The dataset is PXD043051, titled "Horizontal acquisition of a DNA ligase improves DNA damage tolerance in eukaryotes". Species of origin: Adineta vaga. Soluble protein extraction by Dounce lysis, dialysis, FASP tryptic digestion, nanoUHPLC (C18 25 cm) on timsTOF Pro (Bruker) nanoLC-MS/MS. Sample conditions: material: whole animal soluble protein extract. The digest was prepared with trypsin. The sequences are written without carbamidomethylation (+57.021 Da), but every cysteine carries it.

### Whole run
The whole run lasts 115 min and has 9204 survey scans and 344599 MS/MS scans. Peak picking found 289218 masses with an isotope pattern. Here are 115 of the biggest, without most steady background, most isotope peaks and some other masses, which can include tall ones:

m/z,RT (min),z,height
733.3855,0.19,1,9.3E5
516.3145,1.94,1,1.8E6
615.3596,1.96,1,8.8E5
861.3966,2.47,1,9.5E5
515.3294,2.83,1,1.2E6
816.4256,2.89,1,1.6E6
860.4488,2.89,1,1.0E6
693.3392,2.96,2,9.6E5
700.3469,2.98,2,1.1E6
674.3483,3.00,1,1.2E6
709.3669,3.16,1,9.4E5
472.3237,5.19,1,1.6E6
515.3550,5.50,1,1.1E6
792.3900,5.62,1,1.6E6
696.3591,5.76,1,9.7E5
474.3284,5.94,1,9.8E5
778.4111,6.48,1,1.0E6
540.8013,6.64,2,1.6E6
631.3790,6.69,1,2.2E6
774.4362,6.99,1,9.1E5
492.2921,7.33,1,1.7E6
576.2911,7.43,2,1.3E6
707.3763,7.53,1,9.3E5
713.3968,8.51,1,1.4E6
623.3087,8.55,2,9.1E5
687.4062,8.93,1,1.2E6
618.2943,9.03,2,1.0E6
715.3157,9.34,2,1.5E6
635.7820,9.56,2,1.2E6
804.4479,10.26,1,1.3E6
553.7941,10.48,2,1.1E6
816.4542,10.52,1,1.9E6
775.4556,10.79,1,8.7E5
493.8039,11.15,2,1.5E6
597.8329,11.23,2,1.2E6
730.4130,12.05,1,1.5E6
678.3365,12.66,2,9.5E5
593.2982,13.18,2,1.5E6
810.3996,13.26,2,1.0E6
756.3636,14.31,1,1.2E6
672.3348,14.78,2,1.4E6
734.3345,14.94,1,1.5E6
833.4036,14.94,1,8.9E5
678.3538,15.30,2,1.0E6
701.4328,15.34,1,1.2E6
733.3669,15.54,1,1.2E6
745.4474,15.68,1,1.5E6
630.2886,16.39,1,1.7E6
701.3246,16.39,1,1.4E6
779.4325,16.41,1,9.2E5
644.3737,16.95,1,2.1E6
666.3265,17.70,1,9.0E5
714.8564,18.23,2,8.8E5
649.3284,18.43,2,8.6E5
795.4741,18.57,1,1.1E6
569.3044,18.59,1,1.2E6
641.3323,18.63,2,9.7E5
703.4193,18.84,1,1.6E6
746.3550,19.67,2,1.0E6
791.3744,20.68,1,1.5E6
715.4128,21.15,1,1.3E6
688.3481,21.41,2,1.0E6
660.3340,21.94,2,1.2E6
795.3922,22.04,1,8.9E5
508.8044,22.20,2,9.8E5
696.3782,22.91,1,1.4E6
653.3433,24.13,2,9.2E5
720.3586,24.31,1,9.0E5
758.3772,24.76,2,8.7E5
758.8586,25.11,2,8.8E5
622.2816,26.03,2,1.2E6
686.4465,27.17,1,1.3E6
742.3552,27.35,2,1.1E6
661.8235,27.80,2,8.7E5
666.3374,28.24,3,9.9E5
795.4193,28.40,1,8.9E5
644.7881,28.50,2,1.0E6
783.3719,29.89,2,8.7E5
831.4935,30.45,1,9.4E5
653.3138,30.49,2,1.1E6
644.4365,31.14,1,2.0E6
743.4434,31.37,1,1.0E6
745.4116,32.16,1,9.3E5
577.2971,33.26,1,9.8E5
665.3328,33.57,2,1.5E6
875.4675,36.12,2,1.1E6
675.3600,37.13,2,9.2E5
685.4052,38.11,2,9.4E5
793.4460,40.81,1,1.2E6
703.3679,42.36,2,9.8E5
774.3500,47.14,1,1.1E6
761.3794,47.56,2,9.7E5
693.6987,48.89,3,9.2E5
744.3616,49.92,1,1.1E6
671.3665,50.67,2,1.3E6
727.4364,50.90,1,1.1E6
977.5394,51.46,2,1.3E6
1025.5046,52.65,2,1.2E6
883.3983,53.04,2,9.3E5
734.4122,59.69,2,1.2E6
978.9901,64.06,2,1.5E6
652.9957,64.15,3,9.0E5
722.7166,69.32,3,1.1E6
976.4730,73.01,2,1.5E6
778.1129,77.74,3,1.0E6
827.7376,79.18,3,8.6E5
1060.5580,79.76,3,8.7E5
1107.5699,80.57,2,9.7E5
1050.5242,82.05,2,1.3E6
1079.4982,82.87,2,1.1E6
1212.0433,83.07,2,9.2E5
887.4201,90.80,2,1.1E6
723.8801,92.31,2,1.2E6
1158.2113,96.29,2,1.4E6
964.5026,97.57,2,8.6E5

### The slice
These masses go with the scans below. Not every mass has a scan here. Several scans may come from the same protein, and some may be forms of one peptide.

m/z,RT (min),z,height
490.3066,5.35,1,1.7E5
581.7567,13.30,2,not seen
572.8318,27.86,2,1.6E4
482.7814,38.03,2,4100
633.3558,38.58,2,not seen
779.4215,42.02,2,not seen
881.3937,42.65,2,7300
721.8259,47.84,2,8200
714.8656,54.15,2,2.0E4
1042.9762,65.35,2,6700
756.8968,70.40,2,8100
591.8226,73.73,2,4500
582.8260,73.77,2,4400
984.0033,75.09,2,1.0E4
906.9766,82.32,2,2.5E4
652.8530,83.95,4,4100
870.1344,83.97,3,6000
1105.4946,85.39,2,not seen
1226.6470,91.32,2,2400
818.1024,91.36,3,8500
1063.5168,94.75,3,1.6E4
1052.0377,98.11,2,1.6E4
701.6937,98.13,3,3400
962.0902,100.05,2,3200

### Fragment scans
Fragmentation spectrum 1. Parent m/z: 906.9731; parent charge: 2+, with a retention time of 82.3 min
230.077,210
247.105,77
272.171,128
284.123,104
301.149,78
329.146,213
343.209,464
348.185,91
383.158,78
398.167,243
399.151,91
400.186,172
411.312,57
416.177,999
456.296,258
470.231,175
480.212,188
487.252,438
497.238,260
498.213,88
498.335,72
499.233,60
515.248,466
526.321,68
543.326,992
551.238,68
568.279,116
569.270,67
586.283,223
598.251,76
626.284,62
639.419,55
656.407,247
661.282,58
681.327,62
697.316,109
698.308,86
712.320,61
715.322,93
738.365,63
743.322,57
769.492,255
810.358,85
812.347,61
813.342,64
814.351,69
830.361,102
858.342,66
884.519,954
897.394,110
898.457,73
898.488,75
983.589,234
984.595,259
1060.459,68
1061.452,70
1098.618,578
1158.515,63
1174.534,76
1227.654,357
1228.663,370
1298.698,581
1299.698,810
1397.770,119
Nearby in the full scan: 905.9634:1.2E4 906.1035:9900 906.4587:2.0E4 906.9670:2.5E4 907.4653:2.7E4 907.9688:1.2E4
Interpretation: LIAEVILYSEGFENSK with an M+1 precursor [0.60]; alternatively other [0.40]
Protein: AAA+ ATPase domain-containing protein (EDS130_LOCUS13316, A0A814K4U0, Adineta ricciae), if the peptide is right
Explained peaks:
348.185: y3
526.321: b5
639.419: b6
681.327: y6
810.358: y7
897.394: y8
984.595: b9-H2O
1060.459: y9

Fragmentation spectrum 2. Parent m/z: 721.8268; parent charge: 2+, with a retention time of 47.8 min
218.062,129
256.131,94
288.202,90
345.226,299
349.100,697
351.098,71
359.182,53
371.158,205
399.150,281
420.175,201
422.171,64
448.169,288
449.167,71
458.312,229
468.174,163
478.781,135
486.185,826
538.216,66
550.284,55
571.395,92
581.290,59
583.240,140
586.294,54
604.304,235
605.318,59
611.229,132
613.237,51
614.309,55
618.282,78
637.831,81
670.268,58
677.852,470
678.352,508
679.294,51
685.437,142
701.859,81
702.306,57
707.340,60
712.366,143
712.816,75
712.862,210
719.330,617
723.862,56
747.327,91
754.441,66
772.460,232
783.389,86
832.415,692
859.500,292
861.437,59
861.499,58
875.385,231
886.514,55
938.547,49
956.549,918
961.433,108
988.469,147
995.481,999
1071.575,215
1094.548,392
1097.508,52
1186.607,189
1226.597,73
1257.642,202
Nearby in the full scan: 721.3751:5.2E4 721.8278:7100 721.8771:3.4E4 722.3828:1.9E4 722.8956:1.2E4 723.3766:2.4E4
Interpretation: CGMVYIDSNDIR [0.99]
Protein: AAA+ ATPase domain-containing protein (EDS130_LOCUS13316, A0A814K4U0, Adineta ricciae)
Explained peaks:
218.062: b2
288.202: y2
349.100: b3
420.175: a4
448.169: b4
583.240: a5
586.294: y5-H2O
604.304: y5
611.229: b5
702.306: y6-NH3
712.816: prec-H2O^2+
719.330: y6
832.415: y7
995.481: y8
1094.548: y9

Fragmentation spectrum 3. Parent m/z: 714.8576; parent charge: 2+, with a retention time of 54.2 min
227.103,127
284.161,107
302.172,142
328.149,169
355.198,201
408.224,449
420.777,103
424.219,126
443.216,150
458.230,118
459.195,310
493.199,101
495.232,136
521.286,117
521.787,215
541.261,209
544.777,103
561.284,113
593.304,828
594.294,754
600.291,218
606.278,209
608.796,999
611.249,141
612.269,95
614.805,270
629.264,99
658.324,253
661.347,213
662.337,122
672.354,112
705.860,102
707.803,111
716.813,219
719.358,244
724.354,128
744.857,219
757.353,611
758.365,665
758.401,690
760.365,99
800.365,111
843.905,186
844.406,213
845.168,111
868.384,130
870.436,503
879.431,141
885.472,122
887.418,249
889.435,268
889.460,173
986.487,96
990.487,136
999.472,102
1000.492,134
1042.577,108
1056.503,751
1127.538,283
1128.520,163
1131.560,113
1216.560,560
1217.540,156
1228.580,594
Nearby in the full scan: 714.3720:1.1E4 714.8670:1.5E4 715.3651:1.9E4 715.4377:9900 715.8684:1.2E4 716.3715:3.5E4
Interpretation: SITAGELYGEFNK [0.99]
Protein: AAA+ ATPase domain-containing protein (EDS130_LOCUS13316, A0A814K4U0, Adineta ricciae)
Explained peaks:
284.161: b3-H2O
302.172: b3
355.198: b4-H2O
408.224: y3
541.261: b6-H2O
594.294: y5
606.278: y11-NH3^2+
614.805: y11^2+
662.337: y12-H2O^2+
672.354: b7
705.860: prec-H2O^2+
757.353: y6
870.436: y7
999.472: y8
1056.503: y9
1127.538: y10
1228.580: y11

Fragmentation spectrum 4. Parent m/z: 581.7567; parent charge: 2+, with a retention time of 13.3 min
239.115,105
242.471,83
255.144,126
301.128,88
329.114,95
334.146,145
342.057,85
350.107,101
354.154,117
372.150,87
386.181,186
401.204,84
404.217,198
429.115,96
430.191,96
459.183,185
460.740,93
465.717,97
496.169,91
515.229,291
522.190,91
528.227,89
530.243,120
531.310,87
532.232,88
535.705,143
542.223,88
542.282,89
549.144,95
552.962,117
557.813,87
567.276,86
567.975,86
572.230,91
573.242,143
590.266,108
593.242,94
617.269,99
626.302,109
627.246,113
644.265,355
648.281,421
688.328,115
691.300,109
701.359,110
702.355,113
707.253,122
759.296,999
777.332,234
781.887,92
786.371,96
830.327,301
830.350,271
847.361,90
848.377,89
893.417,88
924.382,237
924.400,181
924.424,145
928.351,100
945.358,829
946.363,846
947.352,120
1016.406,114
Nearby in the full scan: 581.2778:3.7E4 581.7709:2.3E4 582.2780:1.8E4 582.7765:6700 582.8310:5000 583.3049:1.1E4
Interpretation: no confident match

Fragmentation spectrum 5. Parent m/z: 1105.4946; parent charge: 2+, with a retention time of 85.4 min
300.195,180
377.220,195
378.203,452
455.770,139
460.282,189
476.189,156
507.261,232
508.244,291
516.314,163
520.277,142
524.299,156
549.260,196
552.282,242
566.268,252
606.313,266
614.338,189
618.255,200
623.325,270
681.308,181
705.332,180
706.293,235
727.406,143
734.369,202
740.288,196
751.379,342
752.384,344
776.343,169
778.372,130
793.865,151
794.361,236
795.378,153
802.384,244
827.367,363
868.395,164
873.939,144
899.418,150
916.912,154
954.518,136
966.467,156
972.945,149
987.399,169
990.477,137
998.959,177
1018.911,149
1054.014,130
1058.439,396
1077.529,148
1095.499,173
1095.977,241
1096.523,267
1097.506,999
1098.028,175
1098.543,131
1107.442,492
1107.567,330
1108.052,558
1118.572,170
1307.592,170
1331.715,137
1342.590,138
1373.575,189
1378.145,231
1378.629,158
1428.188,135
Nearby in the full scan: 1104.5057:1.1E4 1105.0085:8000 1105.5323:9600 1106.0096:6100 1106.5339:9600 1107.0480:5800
Interpretation: FFSGLAQSGAWACFDEFNR [0.90]
Protein: AAA+ ATPase domain-containing protein (EDS130_LOCUS13316, A0A814K4U0, Adineta ricciae)
Explained peaks:
552.282: b5
623.325: b6
751.379: b7
827.367: y6
966.467: b10
987.399: y7
1058.439: y8

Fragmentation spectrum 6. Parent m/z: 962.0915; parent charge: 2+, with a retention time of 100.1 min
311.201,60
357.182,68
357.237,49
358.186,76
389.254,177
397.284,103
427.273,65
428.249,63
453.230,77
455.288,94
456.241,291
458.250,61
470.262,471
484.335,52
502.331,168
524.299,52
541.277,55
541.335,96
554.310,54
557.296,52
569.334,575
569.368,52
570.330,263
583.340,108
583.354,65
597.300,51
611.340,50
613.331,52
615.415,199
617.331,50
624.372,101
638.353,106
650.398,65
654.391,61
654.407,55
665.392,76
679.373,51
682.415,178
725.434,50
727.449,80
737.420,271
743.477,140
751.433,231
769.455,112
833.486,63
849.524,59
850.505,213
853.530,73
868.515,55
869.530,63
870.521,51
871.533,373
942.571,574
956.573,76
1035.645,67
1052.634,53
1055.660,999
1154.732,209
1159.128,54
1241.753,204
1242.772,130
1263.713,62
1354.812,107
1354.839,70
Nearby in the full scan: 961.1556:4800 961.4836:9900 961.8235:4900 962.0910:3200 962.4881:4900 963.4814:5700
Interpretation: INIEVLSVIAQQLITIR [0.99]
Protein: AAA+ ATPase domain-containing protein (EDS130_LOCUS13316, A0A814K4U0, Adineta ricciae)
Explained peaks:
389.254: y3
453.230: b4-NH3
455.288: internal-IEVL
470.262: b4
502.331: y4
541.335: a5
569.334: b5
615.415: y5
665.392: b6-NH3
682.415: b6
727.449: y13^2+
743.477: y6
751.433: b7-H2O
769.455: b7
850.505: b8-H2O
853.530: y7-H2O
868.515: b8
871.533: y7
942.571: y8
1052.634: b10
1055.660: y9
1154.732: y10
1241.753: y11
1354.839: y12

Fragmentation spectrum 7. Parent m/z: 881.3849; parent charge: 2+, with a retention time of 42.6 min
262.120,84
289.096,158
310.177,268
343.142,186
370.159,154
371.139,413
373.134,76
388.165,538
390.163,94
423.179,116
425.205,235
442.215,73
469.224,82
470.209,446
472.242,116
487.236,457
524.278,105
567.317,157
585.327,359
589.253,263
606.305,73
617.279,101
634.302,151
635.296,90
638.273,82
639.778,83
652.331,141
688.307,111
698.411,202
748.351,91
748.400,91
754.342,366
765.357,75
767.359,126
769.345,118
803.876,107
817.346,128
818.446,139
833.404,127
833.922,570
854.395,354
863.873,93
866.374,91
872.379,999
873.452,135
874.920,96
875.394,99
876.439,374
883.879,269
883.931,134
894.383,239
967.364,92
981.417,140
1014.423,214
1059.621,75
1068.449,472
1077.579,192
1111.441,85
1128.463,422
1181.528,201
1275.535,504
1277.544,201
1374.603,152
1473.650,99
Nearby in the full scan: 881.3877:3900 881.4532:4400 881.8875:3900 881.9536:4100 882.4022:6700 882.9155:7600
Interpretation: QCVVFNCSDQVDYK [0.99]
Protein: AAA+ ATPase domain-containing protein (EDS130_LOCUS13316, A0A814K4U0, Adineta ricciae)
Explained peaks:
262.120: internal-FN
289.096: b2
310.177: y2
370.159: b3-H2O
371.139: b3-NH3
388.165: b3
425.205: y3
469.224: b4-H2O
470.209: b4-NH3
487.236: b4
524.278: y4
606.305: a5
617.279: b5-NH3
634.302: b5
635.296: y5-NH3
638.273: y10^2+
652.331: y5
748.351: b6
767.359: y6
817.346: y13^2+
854.395: y7
872.379: prec-H2O^2+
1014.423: y8
1111.441: y9-NH3
1128.463: y9
1275.535: y10
1374.603: y11
1473.650: y12

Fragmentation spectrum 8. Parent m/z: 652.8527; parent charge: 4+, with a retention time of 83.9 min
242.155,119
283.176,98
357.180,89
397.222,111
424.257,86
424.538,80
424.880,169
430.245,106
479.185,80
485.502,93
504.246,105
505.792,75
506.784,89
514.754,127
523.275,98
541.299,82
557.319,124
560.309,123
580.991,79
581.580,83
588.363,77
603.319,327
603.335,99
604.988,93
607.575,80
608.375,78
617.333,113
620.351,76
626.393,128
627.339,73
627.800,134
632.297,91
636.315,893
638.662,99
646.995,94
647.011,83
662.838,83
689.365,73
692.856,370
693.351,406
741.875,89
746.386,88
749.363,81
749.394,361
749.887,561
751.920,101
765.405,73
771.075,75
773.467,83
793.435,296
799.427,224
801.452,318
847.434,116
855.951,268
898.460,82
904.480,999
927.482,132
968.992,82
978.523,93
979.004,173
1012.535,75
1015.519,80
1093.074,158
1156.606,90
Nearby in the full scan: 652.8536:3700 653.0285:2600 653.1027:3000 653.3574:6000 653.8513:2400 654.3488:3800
Interpretation: AIIQDLFPNVLLPEHDYGELRR [0.90]
Protein: AAA+ ATPase domain-containing protein (EDS130_LOCUS13316, A0A814K4U0, Adineta ricciae)
Explained peaks:
357.180: internal-IQD
397.222: y6^2+
424.257: internal-PNVL
424.538: y10^3+
504.246: internal-QDLF
514.754: y8-NH3^2+
541.299: b5
603.319: y15^3+
627.800: y10-NH3^2+
636.315: y10^2+
692.856: y11^2+
693.351: y11^2+ iso1
749.394: y12^2+
771.075: y19^3+
793.435: y6
801.452: b7
847.434: y14-NH3^2+
855.951: y14^2+
904.480: y15^2+
968.992: y16-H2O^2+
1012.535: b9

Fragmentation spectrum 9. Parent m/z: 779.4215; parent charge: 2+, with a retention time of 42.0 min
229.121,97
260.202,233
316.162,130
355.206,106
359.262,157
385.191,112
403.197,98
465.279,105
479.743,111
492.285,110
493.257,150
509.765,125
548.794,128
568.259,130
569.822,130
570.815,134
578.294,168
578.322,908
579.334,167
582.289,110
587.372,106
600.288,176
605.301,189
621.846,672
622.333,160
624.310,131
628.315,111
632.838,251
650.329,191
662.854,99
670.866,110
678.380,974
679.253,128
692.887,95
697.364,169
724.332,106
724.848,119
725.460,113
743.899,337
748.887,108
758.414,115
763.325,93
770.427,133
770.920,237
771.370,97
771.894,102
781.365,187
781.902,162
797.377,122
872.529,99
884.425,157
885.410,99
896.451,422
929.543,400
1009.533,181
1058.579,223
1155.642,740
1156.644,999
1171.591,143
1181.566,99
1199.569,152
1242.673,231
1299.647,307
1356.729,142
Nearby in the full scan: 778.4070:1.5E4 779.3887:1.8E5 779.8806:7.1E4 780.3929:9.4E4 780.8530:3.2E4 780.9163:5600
Interpretation: AMLSPEGERVEVLK [0.99]
Protein: AAA+ ATPase domain-containing protein (EDS130_LOCUS13316, A0A814K4U0, Adineta ricciae)
Explained peaks:
260.202: y2
359.262: y3
385.191: b4-H2O
403.197: b4
465.279: y8^2+
578.322: y10^2+
587.372: y5
600.288: b11^2+
621.846: y11^2+
678.380: y12^2+
697.364: b13-H2O^2+
725.460: y6-H2O
743.899: y13^2+
770.427: prec-H2O^2+
770.920: prec-NH3^2+
872.529: y7
929.543: y8
1058.579: y9
1155.642: y10
1156.644: y10 iso1
1181.566: b11-H2O
1199.569: b11
1242.673: y11

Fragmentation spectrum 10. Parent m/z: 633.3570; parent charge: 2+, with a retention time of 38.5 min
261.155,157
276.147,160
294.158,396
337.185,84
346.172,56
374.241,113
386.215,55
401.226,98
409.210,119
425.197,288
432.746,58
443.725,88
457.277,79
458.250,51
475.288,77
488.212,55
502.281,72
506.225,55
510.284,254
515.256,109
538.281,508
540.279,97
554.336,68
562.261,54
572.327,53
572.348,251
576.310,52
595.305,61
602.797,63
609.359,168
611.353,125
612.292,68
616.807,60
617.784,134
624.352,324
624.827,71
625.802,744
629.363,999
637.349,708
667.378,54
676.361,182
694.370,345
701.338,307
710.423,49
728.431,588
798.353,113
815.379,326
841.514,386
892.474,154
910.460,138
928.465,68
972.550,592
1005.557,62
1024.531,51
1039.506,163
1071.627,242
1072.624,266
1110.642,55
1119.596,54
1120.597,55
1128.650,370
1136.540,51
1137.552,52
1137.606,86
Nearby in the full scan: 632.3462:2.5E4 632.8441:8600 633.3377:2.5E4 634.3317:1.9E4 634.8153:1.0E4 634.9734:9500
Interpretation: HGVMLVGPTLGGK [0.99]
Protein: AAA+ ATPase domain-containing protein (EDS130_LOCUS13316, A0A814K4U0, Adineta ricciae)
Explained peaks:
261.155: y3
276.147: b3-H2O
294.158: b3
374.241: y4
401.226: internal-GVML
425.197: b4
457.277: y5-H2O
475.288: y5
510.284: a5
538.281: b5
554.336: y6-H2O
572.348: y6
609.359: a6
611.353: y7-H2O
624.352: prec-H2O^2+
629.363: y7
637.349: b6
676.361: b7-H2O
694.370: b7
710.423: y8-H2O
728.431: y8
841.514: y9
892.474: b9
972.550: y10
1005.557: b10
1071.627: y11
1072.624: y11 iso1
1110.642: y12-H2O
1119.596: b12
1120.597: b12 iso1
1128.650: y12

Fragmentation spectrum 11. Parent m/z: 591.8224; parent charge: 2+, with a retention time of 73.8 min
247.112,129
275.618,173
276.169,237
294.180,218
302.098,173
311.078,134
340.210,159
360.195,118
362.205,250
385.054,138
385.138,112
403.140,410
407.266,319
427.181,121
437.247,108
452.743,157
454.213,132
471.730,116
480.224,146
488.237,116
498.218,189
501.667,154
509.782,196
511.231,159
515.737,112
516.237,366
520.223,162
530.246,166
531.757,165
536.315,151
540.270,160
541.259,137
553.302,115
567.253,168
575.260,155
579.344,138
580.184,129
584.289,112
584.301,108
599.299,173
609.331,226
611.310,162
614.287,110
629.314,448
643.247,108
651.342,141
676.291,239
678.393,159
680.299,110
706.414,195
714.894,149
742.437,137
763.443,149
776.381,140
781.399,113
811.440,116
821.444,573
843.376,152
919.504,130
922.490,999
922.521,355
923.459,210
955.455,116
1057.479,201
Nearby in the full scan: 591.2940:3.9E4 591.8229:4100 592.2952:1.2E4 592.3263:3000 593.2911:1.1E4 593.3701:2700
Interpretation: FLTDDAILFK [0.65]; alternatively other [0.35]
Protein: AAA+ ATPase domain-containing protein (EDS130_LOCUS13316, A0A814K4U0, Adineta ricciae), if the peptide is right
Explained peaks:
276.169: y2-H2O
294.180: y2
302.098: internal-DDA
362.205: b3
407.266: y3
452.743: y8-H2O^2+
509.782: y9-NH3^2+
706.414: y6
776.381: b7
821.444: y7
922.490: y8

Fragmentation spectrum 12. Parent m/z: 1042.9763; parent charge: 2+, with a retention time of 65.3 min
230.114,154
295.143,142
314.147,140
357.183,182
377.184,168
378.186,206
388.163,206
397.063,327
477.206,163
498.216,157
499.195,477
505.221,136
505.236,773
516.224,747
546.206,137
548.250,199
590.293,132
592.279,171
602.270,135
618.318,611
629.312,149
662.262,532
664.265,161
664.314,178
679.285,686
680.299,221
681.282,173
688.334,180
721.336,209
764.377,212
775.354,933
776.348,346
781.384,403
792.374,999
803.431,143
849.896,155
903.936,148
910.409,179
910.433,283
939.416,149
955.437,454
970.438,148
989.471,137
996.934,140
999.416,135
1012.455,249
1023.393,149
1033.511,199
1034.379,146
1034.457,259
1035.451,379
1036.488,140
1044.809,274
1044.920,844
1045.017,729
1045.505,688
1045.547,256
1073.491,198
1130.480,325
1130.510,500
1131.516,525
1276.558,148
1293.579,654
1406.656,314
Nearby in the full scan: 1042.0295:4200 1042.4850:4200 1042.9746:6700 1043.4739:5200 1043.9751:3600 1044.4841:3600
Interpretation: MANAQYIYGYEYLGASDR [0.99]
Protein: AAA+ ATPase domain-containing protein (EDS130_LOCUS13316, A0A814K4U0, Adineta ricciae)
Explained peaks:
314.147: internal-NAQ
377.184: y3
388.163: b4
477.206: internal-NAQY
498.216: b5-H2O
499.195: b5-NH3
505.236: y5
516.224: b5
618.318: y6
662.262: b6-NH3
679.285: b6
764.377: a7
775.354: b7-NH3
781.384: y7
792.374: b7
910.433: y8
955.437: b8
1012.455: b9
1034.457: prec-NH3^2+
1073.491: y9
1130.510: y10
1131.516: y10 iso1
1276.558: y11-NH3
1293.579: y11
1406.656: y12

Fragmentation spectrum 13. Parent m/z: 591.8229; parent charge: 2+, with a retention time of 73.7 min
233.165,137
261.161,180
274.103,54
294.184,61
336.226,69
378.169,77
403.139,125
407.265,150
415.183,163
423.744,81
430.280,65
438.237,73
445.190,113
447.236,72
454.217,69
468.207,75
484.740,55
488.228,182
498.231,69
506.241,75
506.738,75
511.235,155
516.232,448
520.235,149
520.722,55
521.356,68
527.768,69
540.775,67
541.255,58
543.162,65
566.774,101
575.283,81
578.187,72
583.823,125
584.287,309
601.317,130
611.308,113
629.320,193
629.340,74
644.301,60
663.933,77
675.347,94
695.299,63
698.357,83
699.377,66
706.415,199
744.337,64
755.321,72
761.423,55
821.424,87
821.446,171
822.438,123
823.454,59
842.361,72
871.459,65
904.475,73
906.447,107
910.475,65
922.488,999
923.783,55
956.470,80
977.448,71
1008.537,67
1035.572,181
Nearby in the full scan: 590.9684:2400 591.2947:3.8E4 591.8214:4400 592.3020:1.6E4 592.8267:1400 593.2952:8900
Interpretation: FLTDDAILFK [0.99]
Protein: AAA+ ATPase domain-containing protein (EDS130_LOCUS13316, A0A814K4U0, Adineta ricciae)
Explained peaks:
233.165: a2
261.161: b2
294.184: y2
407.265: y3
415.183: internal-DDAI
445.190: internal-LTDD
706.415: y6
821.446: y7
871.459: b8-H2O
904.475: y8-H2O
922.488: y8
1035.572: y9

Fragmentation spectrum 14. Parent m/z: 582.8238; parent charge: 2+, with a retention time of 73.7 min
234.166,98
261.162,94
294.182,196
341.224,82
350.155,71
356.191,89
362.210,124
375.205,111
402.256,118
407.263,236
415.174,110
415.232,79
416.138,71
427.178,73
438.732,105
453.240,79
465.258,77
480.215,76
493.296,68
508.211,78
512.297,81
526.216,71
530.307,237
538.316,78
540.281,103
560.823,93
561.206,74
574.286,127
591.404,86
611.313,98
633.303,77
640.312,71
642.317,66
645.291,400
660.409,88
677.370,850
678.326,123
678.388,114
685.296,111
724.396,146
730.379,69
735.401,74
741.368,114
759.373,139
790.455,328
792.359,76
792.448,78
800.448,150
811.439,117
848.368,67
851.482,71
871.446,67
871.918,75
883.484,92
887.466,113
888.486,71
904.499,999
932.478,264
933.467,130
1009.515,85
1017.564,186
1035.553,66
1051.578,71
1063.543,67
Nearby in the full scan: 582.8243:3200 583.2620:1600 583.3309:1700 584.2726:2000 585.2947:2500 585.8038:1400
Interpretation: FLTD[Dehydrated]DAILFK [0.30]; alternatively FLTDD[Dehydrated]AILFK [0.30]; alternatively FLT[Dehydrated]DDAILFK [0.15]; alternatively FLNIYLPER [0.10]; alternatively other [0.15]
Protein: AAA+ ATPase domain-containing protein (EDS130_LOCUS13316, A0A814K4U0, Adineta ricciae), if the peptide is right
Explained peaks, taking the likeliest candidate:
261.162: b2
294.182: y2
362.210: b3
407.263: y3
645.291: b6
871.446: b8
887.466: y8-NH3
1017.564: y9

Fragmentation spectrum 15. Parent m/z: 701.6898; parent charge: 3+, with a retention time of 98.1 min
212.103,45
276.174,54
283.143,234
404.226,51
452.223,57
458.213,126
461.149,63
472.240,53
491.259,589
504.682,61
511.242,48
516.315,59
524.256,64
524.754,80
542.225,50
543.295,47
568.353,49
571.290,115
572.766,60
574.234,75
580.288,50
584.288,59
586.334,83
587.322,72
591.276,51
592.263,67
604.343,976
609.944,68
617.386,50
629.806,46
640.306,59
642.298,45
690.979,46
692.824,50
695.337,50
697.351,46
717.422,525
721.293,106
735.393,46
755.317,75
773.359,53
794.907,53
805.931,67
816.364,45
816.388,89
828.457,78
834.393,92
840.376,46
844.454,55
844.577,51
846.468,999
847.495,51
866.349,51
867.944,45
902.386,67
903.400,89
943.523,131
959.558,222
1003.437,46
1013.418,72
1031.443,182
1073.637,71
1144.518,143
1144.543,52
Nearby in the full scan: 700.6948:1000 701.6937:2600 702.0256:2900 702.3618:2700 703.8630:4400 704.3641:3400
Interpretation: FYFLSDEELLEILSQTR [0.99]
Protein: AAA+ ATPase domain-containing protein (EDS130_LOCUS13316, A0A814K4U0, Adineta ricciae)
Explained peaks:
283.143: a2
404.226: y3
458.213: b3
461.149: internal-SDEE
491.259: y4
543.295: a4
571.290: b4
586.334: y5-H2O
587.322: y5-NH3
604.343: y5
640.306: b5-H2O
717.422: y6
773.359: b6
828.457: y7-H2O
846.468: y7
902.386: b7
959.558: y8
1003.437: a8
1013.418: b8-H2O
1031.443: b8
1144.518: b9

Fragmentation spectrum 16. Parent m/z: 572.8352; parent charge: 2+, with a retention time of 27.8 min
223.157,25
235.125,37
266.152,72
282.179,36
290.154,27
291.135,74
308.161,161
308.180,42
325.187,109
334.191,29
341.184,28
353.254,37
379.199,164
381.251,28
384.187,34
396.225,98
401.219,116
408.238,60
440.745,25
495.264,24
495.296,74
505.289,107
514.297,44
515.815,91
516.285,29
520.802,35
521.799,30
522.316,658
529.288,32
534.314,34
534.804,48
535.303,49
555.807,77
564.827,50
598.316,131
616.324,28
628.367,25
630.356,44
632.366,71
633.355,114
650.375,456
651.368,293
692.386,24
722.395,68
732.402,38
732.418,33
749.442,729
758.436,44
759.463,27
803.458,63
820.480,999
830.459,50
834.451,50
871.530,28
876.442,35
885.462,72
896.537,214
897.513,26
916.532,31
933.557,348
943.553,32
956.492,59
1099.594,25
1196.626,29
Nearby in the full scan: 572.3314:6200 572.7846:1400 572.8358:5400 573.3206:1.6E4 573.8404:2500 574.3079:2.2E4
Interpretation: NPLAVQPHLR [0.99]
Protein: AAA+ ATPase domain-containing protein (EDS130_LOCUS13316, A0A814K4U0, Adineta ricciae)
Explained peaks:
282.179: internal-PLA
308.161: b3-NH3
325.187: b3
379.199: b4-NH3
381.251: internal-PLAV
396.225: b4
408.238: y3-NH3
495.296: b5
505.289: y4-NH3
515.815: y9^2+
522.316: y4
650.375: y5
732.418: y6-NH3
749.442: y6
803.458: y7-NH3
820.480: y7
916.532: y8-NH3
933.557: y8

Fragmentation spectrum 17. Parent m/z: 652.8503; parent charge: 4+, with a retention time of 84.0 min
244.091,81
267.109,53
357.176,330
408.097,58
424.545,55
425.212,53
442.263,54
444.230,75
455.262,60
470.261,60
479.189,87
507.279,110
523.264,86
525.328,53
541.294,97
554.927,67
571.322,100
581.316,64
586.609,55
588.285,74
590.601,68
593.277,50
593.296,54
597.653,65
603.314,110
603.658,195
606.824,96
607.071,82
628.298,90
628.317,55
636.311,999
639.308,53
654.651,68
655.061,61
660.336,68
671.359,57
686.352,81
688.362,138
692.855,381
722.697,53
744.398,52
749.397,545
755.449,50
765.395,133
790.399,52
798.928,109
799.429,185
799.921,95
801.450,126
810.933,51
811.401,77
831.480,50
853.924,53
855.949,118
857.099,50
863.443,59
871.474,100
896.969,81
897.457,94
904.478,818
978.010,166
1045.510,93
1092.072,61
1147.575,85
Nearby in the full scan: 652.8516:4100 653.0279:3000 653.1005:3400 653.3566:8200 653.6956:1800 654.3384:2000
The same precursor as scan 8 and at about the same time. Shared peaks include scan 8's b7, y10^2+, y10^3+, y11^2+, y12^2+, y14^2+, y15^2+ and y15^3+.
Interpretation: AIIQDLFPNVLLPEHDYGELRR [0.90]
Protein: AAA+ ATPase domain-containing protein (EDS130_LOCUS13316, A0A814K4U0, Adineta ricciae)
Explained peaks:
244.091: internal-QD
267.109: internal-EH
357.176: internal-IQD
424.545: y10^3+
470.261: internal-IIQD
479.189: internal-PEHD
523.264: y8^2+
541.294: b5
603.314: y15^3+
606.824: y20^4+
607.071: y20^4+ iso1
636.311: y10^2+
692.855: y11^2+
749.397: y12^2+
798.928: y13^2+
799.429: y13^2+ iso1
801.450: b7
855.949: y14^2+
904.478: y15^2+
978.010: y16^2+
1045.510: y8
1092.072: y18^2+
1147.575: y19-NH3^2+

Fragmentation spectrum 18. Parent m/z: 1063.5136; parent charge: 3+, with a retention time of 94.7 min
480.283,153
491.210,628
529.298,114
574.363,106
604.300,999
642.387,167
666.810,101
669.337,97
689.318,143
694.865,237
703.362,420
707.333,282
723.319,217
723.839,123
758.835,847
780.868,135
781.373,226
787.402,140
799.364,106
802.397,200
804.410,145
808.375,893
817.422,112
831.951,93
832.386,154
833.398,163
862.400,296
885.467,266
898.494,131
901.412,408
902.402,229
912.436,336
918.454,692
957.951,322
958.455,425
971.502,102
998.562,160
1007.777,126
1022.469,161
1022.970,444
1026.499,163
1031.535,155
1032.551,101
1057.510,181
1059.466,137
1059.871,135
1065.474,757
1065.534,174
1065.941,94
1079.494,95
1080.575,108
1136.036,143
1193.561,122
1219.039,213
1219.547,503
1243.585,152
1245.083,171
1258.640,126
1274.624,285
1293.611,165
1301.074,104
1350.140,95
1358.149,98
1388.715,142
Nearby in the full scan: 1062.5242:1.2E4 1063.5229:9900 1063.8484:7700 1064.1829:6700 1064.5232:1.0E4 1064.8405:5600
Interpretation: DHHWIICDGPVDAVWIENLNTVLDDNK [0.99]
Protein: AAA+ ATPase domain-containing protein (EDS130_LOCUS13316, A0A814K4U0, Adineta ricciae)
Explained peaks:
491.210: y4
604.300: y5
689.318: b5
703.362: y6
723.319: b12^2+
758.835: b13^2+
787.402: y13^2+
799.364: b14-H2O^2+
802.397: b6
804.410: y7
808.375: b14^2+
901.412: b15^2+
918.454: y8
957.951: b16^2+
958.455: b16^2+ iso1
1022.469: b17^2+
1031.535: y9
1057.510: prec-H2O^3+
1079.494: b18^2+
1136.036: b19^2+
1243.585: b21^2+
1274.624: y11

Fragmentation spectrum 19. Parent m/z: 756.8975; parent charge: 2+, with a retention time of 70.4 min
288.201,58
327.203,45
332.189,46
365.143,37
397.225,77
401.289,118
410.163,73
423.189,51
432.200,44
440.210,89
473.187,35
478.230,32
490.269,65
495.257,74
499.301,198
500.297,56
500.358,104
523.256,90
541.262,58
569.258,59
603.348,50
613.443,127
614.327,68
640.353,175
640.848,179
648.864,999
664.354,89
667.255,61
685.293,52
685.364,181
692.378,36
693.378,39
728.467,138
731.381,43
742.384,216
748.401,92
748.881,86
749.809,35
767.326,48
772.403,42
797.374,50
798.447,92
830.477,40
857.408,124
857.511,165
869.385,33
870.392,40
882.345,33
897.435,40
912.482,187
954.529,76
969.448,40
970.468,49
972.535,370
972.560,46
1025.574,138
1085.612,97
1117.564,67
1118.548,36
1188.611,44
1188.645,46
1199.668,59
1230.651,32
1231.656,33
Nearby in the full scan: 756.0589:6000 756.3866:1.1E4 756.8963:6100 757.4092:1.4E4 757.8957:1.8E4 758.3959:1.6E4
Interpretation: ESPNIDEDLVLIR [0.99]
Protein: AAA+ ATPase domain-containing protein (EDS130_LOCUS13316, A0A814K4U0, Adineta ricciae)
Explained peaks:
288.201: y2
401.289: y3
410.163: b4-H2O
473.187: internal-IDED
500.358: y4
523.256: b5-H2O
541.262: b5
569.258: internal-PNIDE
613.443: y5
640.353: y11-NH3^2+
648.864: y11^2+
692.378: y12^2+
728.467: y6
767.326: b7-H2O
857.511: y7
882.345: b8-H2O
954.529: y8-H2O
972.535: y8
1085.612: y9
1199.668: y10
Likely co-fragmented peptide: WPLFIDPQGQANK (2+, m/z 757.39): b3 397.225, y7 742.384, b6 772.403, y8 857.408, y10 1117.564, y11 1230.651

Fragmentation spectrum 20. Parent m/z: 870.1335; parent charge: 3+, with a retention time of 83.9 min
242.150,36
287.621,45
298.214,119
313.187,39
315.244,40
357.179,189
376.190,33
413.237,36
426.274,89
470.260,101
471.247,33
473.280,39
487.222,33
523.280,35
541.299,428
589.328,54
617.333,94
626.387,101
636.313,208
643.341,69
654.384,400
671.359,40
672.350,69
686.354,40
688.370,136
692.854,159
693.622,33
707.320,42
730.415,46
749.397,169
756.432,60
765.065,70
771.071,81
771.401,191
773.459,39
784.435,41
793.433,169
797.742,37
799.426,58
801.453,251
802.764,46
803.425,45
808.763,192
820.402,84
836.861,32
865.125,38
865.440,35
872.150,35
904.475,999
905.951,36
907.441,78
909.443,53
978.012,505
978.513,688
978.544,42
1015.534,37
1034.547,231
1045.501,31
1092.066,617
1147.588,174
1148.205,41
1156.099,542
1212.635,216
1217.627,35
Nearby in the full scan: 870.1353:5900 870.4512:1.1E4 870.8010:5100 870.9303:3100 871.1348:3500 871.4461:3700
The same neutral mass as scan 8, in a different charge state and at about the same time. Recurring here: that scan's b5, b7, y6, y10^2+, y11^2+, y12^2+, y15^2+ and y19^3+.
Interpretation: AIIQDLFPNVLLPEHDYGELRR [0.99]
Protein: AAA+ ATPase domain-containing protein (EDS130_LOCUS13316, A0A814K4U0, Adineta ricciae)
Explained peaks:
242.150: internal-IQ
298.214: b3
357.179: internal-IQD
376.190: internal-DLF
426.274: b4
470.260: internal-IIQD
523.280: b5-H2O
541.299: b5
626.387: a6
636.313: y10^2+
654.384: b6
692.854: y11^2+
749.397: y12^2+
771.071: y19^3+
771.401: y19^3+ iso1
773.459: a7
784.435: b7-NH3
793.433: y6
801.453: b7
808.763: y20^3+
904.475: y15^2+
978.012: y16^2+
978.513: y16^2+ iso1
1034.547: y17^2+
1092.066: y18^2+
1147.588: y19-NH3^2+
1156.099: y19^2+
1212.635: y20^2+
1217.627: b21^2+

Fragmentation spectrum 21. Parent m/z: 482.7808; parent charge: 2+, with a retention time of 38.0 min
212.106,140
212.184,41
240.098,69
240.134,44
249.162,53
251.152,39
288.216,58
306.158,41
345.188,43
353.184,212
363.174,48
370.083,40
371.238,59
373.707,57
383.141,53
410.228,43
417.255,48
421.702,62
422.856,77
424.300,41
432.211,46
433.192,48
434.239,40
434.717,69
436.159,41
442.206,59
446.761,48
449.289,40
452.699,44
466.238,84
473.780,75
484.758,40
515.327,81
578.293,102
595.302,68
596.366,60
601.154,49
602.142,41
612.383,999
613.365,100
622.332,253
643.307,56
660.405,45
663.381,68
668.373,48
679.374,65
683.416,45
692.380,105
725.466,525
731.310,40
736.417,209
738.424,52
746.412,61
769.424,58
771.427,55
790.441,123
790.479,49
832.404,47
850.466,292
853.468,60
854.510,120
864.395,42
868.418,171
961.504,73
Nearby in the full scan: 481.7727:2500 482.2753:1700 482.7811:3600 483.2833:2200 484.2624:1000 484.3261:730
Interpretation: QE[Dehydrated]LPQLVR [0.75]; alternatively other [0.25]
Protein: AAA+ ATPase domain-containing protein (EDS130_LOCUS13316, A0A814K4U0, Adineta ricciae), if the peptide is right
Explained peaks:
240.098: b2
353.184: b3
473.780: prec-H2O^2+
515.327: y4
578.293: b5
612.383: y5
725.466: y6
790.441: b7

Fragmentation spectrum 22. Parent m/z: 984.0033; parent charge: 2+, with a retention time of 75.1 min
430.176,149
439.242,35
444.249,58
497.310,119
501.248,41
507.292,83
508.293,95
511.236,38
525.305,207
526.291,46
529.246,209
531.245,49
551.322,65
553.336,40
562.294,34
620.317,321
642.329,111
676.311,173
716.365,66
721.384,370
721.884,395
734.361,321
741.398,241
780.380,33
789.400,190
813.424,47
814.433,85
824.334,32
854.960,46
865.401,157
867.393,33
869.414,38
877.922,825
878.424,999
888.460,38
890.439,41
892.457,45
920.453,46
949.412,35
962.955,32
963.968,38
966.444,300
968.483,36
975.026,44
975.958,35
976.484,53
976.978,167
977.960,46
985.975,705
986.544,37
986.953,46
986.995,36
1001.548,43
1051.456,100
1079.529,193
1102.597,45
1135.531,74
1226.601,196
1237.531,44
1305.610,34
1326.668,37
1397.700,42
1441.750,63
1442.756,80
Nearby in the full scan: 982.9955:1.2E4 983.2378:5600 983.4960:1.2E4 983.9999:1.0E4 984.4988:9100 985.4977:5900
Interpretation: LVPTCAVFITMNPGYAGR [0.90]
Protein: AAA+ ATPase domain-containing protein (EDS130_LOCUS13316, A0A814K4U0, Adineta ricciae)
Explained peaks:
430.176: internal-PTCA
529.246: internal-PTCAV
620.317: y6
642.329: b6
676.311: internal-PTCAVF
734.361: y7
741.398: b7
865.401: y8
869.414: y16-NH3^2+
877.922: y16^2+
878.424: y16^2+ iso1
888.460: b8
949.412: y9-NH3
966.444: y9
1001.548: b9
1079.529: y10
1102.597: b10
1226.601: y11

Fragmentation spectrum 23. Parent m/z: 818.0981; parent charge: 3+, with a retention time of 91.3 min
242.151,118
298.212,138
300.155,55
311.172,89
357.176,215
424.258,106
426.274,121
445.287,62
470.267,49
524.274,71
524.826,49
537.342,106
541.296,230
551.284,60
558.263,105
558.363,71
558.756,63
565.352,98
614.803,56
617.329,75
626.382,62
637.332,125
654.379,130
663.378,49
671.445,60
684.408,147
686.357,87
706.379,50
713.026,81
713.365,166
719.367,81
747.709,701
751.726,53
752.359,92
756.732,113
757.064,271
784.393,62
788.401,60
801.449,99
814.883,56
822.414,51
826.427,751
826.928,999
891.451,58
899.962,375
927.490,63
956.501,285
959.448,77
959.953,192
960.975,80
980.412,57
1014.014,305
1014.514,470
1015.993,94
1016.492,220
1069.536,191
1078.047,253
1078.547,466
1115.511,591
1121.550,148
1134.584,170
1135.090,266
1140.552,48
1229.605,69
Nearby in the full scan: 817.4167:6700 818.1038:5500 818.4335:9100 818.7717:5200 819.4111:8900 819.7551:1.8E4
Against scan 17, this peptide measures about 156.10 Da lighter. Recurring here: that scan's b5 and b7. Shifted by that mass, divided by the ion's charge: scan 17's y10^2+ to 558.263 (y9^2+ here), y11^2+ to 614.803 (y10^2+ here), y15^2+ to 826.427 (y14^2+ here), y16^2+ to 899.962 (y15^2+ here), y18^2+ to 1014.014 (y17^2+ here).
Interpretation: AIIQDLFPNVLLPEHDYGELR [0.99]
Protein: AAA+ ATPase domain-containing protein (EDS130_LOCUS13316, A0A814K4U0, Adineta ricciae)
Explained peaks:
298.212: b3
300.155: internal-GEL
311.172: internal-PNV
357.176: internal-IQD
424.258: internal-PNVL
426.274: b4
524.274: b5-NH3
537.342: internal-PNVLL
541.296: b5
558.263: y9^2+
614.803: y10^2+
637.332: y5
654.379: b6
752.359: y6
756.732: y19^3+
757.064: y19^3+ iso1
801.449: b7
826.427: y14^2+
826.928: y14^2+ iso1
891.451: y15-NH3^2+
899.962: y15^2+
956.501: y16^2+
1014.014: y17^2+
1014.514: y17^2+ iso1
1069.536: y18-NH3^2+
1078.047: y18^2+
1078.547: y18^2+ iso1
1115.511: y9
1134.584: y19^2+
1135.090: y19^2+ iso1

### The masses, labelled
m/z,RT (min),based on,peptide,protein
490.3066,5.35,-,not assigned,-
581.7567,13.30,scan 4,not assigned,-
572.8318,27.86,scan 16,NPLAVQPHLR,AAA+ ATPase domain-containing protein (A0A814K4U0)
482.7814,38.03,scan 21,QE[Dehydrated]LPQLVR (uncertain),"AAA+ ATPase domain-containing protein (A0A814K4U0), if the peptide is right"
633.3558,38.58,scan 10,HGVMLVGPTLGGK,AAA+ ATPase domain-containing protein (A0A814K4U0)
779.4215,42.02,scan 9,AMLSPEGERVEVLK,AAA+ ATPase domain-containing protein (A0A814K4U0)
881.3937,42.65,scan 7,QCVVFNCSDQVDYK,AAA+ ATPase domain-containing protein (A0A814K4U0)
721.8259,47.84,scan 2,CGMVYIDSNDIR,AAA+ ATPase domain-containing protein (A0A814K4U0)
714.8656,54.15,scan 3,SITAGELYGEFNK,AAA+ ATPase domain-containing protein (A0A814K4U0)
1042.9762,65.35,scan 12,MANAQYIYGYEYLGASDR,AAA+ ATPase domain-containing protein (A0A814K4U0)
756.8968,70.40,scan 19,ESPNIDEDLVLIR,AAA+ ATPase domain-containing protein (A0A814K4U0)
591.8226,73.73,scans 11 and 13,FLTDDAILFK,AAA+ ATPase domain-containing protein (A0A814K4U0)
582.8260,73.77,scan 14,FLTD[Dehydrated]DAILFK (only a guess),"AAA+ ATPase domain-containing protein (A0A814K4U0), if the peptide is right"
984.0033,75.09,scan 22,LVPTCAVFITMNPGYAGR,AAA+ ATPase domain-containing protein (A0A814K4U0)
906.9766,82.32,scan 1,LIAEVILYSEGFENSK with an M+1 precursor (uncertain),"AAA+ ATPase domain-containing protein (A0A814K4U0), if the peptide is right"
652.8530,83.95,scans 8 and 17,AIIQDLFPNVLLPEHDYGELRR,AAA+ ATPase domain-containing protein (A0A814K4U0)
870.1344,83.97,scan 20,AIIQDLFPNVLLPEHDYGELRR,AAA+ ATPase domain-containing protein (A0A814K4U0)
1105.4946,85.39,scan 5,FFSGLAQSGAWACFDEFNR,AAA+ ATPase domain-containing protein (A0A814K4U0)
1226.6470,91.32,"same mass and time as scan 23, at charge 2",AIIQDLFPNVLLPEHDYGELR,AAA+ ATPase domain-containing protein (A0A814K4U0)
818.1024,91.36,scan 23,AIIQDLFPNVLLPEHDYGELR,AAA+ ATPase domain-containing protein (A0A814K4U0)
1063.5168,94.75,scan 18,DHHWIICDGPVDAVWIENLNTVLDDNK,AAA+ ATPase domain-containing protein (A0A814K4U0)
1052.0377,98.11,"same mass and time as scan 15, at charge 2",FYFLSDEELLEILSQTR,AAA+ ATPase domain-containing protein (A0A814K4U0)
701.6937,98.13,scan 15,FYFLSDEELLEILSQTR,AAA+ ATPase domain-containing protein (A0A814K4U0)
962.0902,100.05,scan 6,INIEVLSVIAQQLITIR,AAA+ ATPase domain-containing protein (A0A814K4U0)

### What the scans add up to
- Scans 2, 3, 5, 6, 7, 8, 9, 10, 12, 13, 15, 16, 17, 18, 19, 20, 22 and 23: 16 peptides of AAA+ ATPase domain-containing protein (EDS130_LOCUS13316, A0A814K4U0, Adineta ricciae). These scans cover residues 1199-1225, 1256-1269, 1423-1440, 1488-1501, 1506-1541, 1560-1577, 1658-1670, 1680-1711, 1743-1755, 1791-1803, 1827-1853 and 1889-1900 of its 4143 residues. Scans 1, 11, 14 and 21 may belong here too.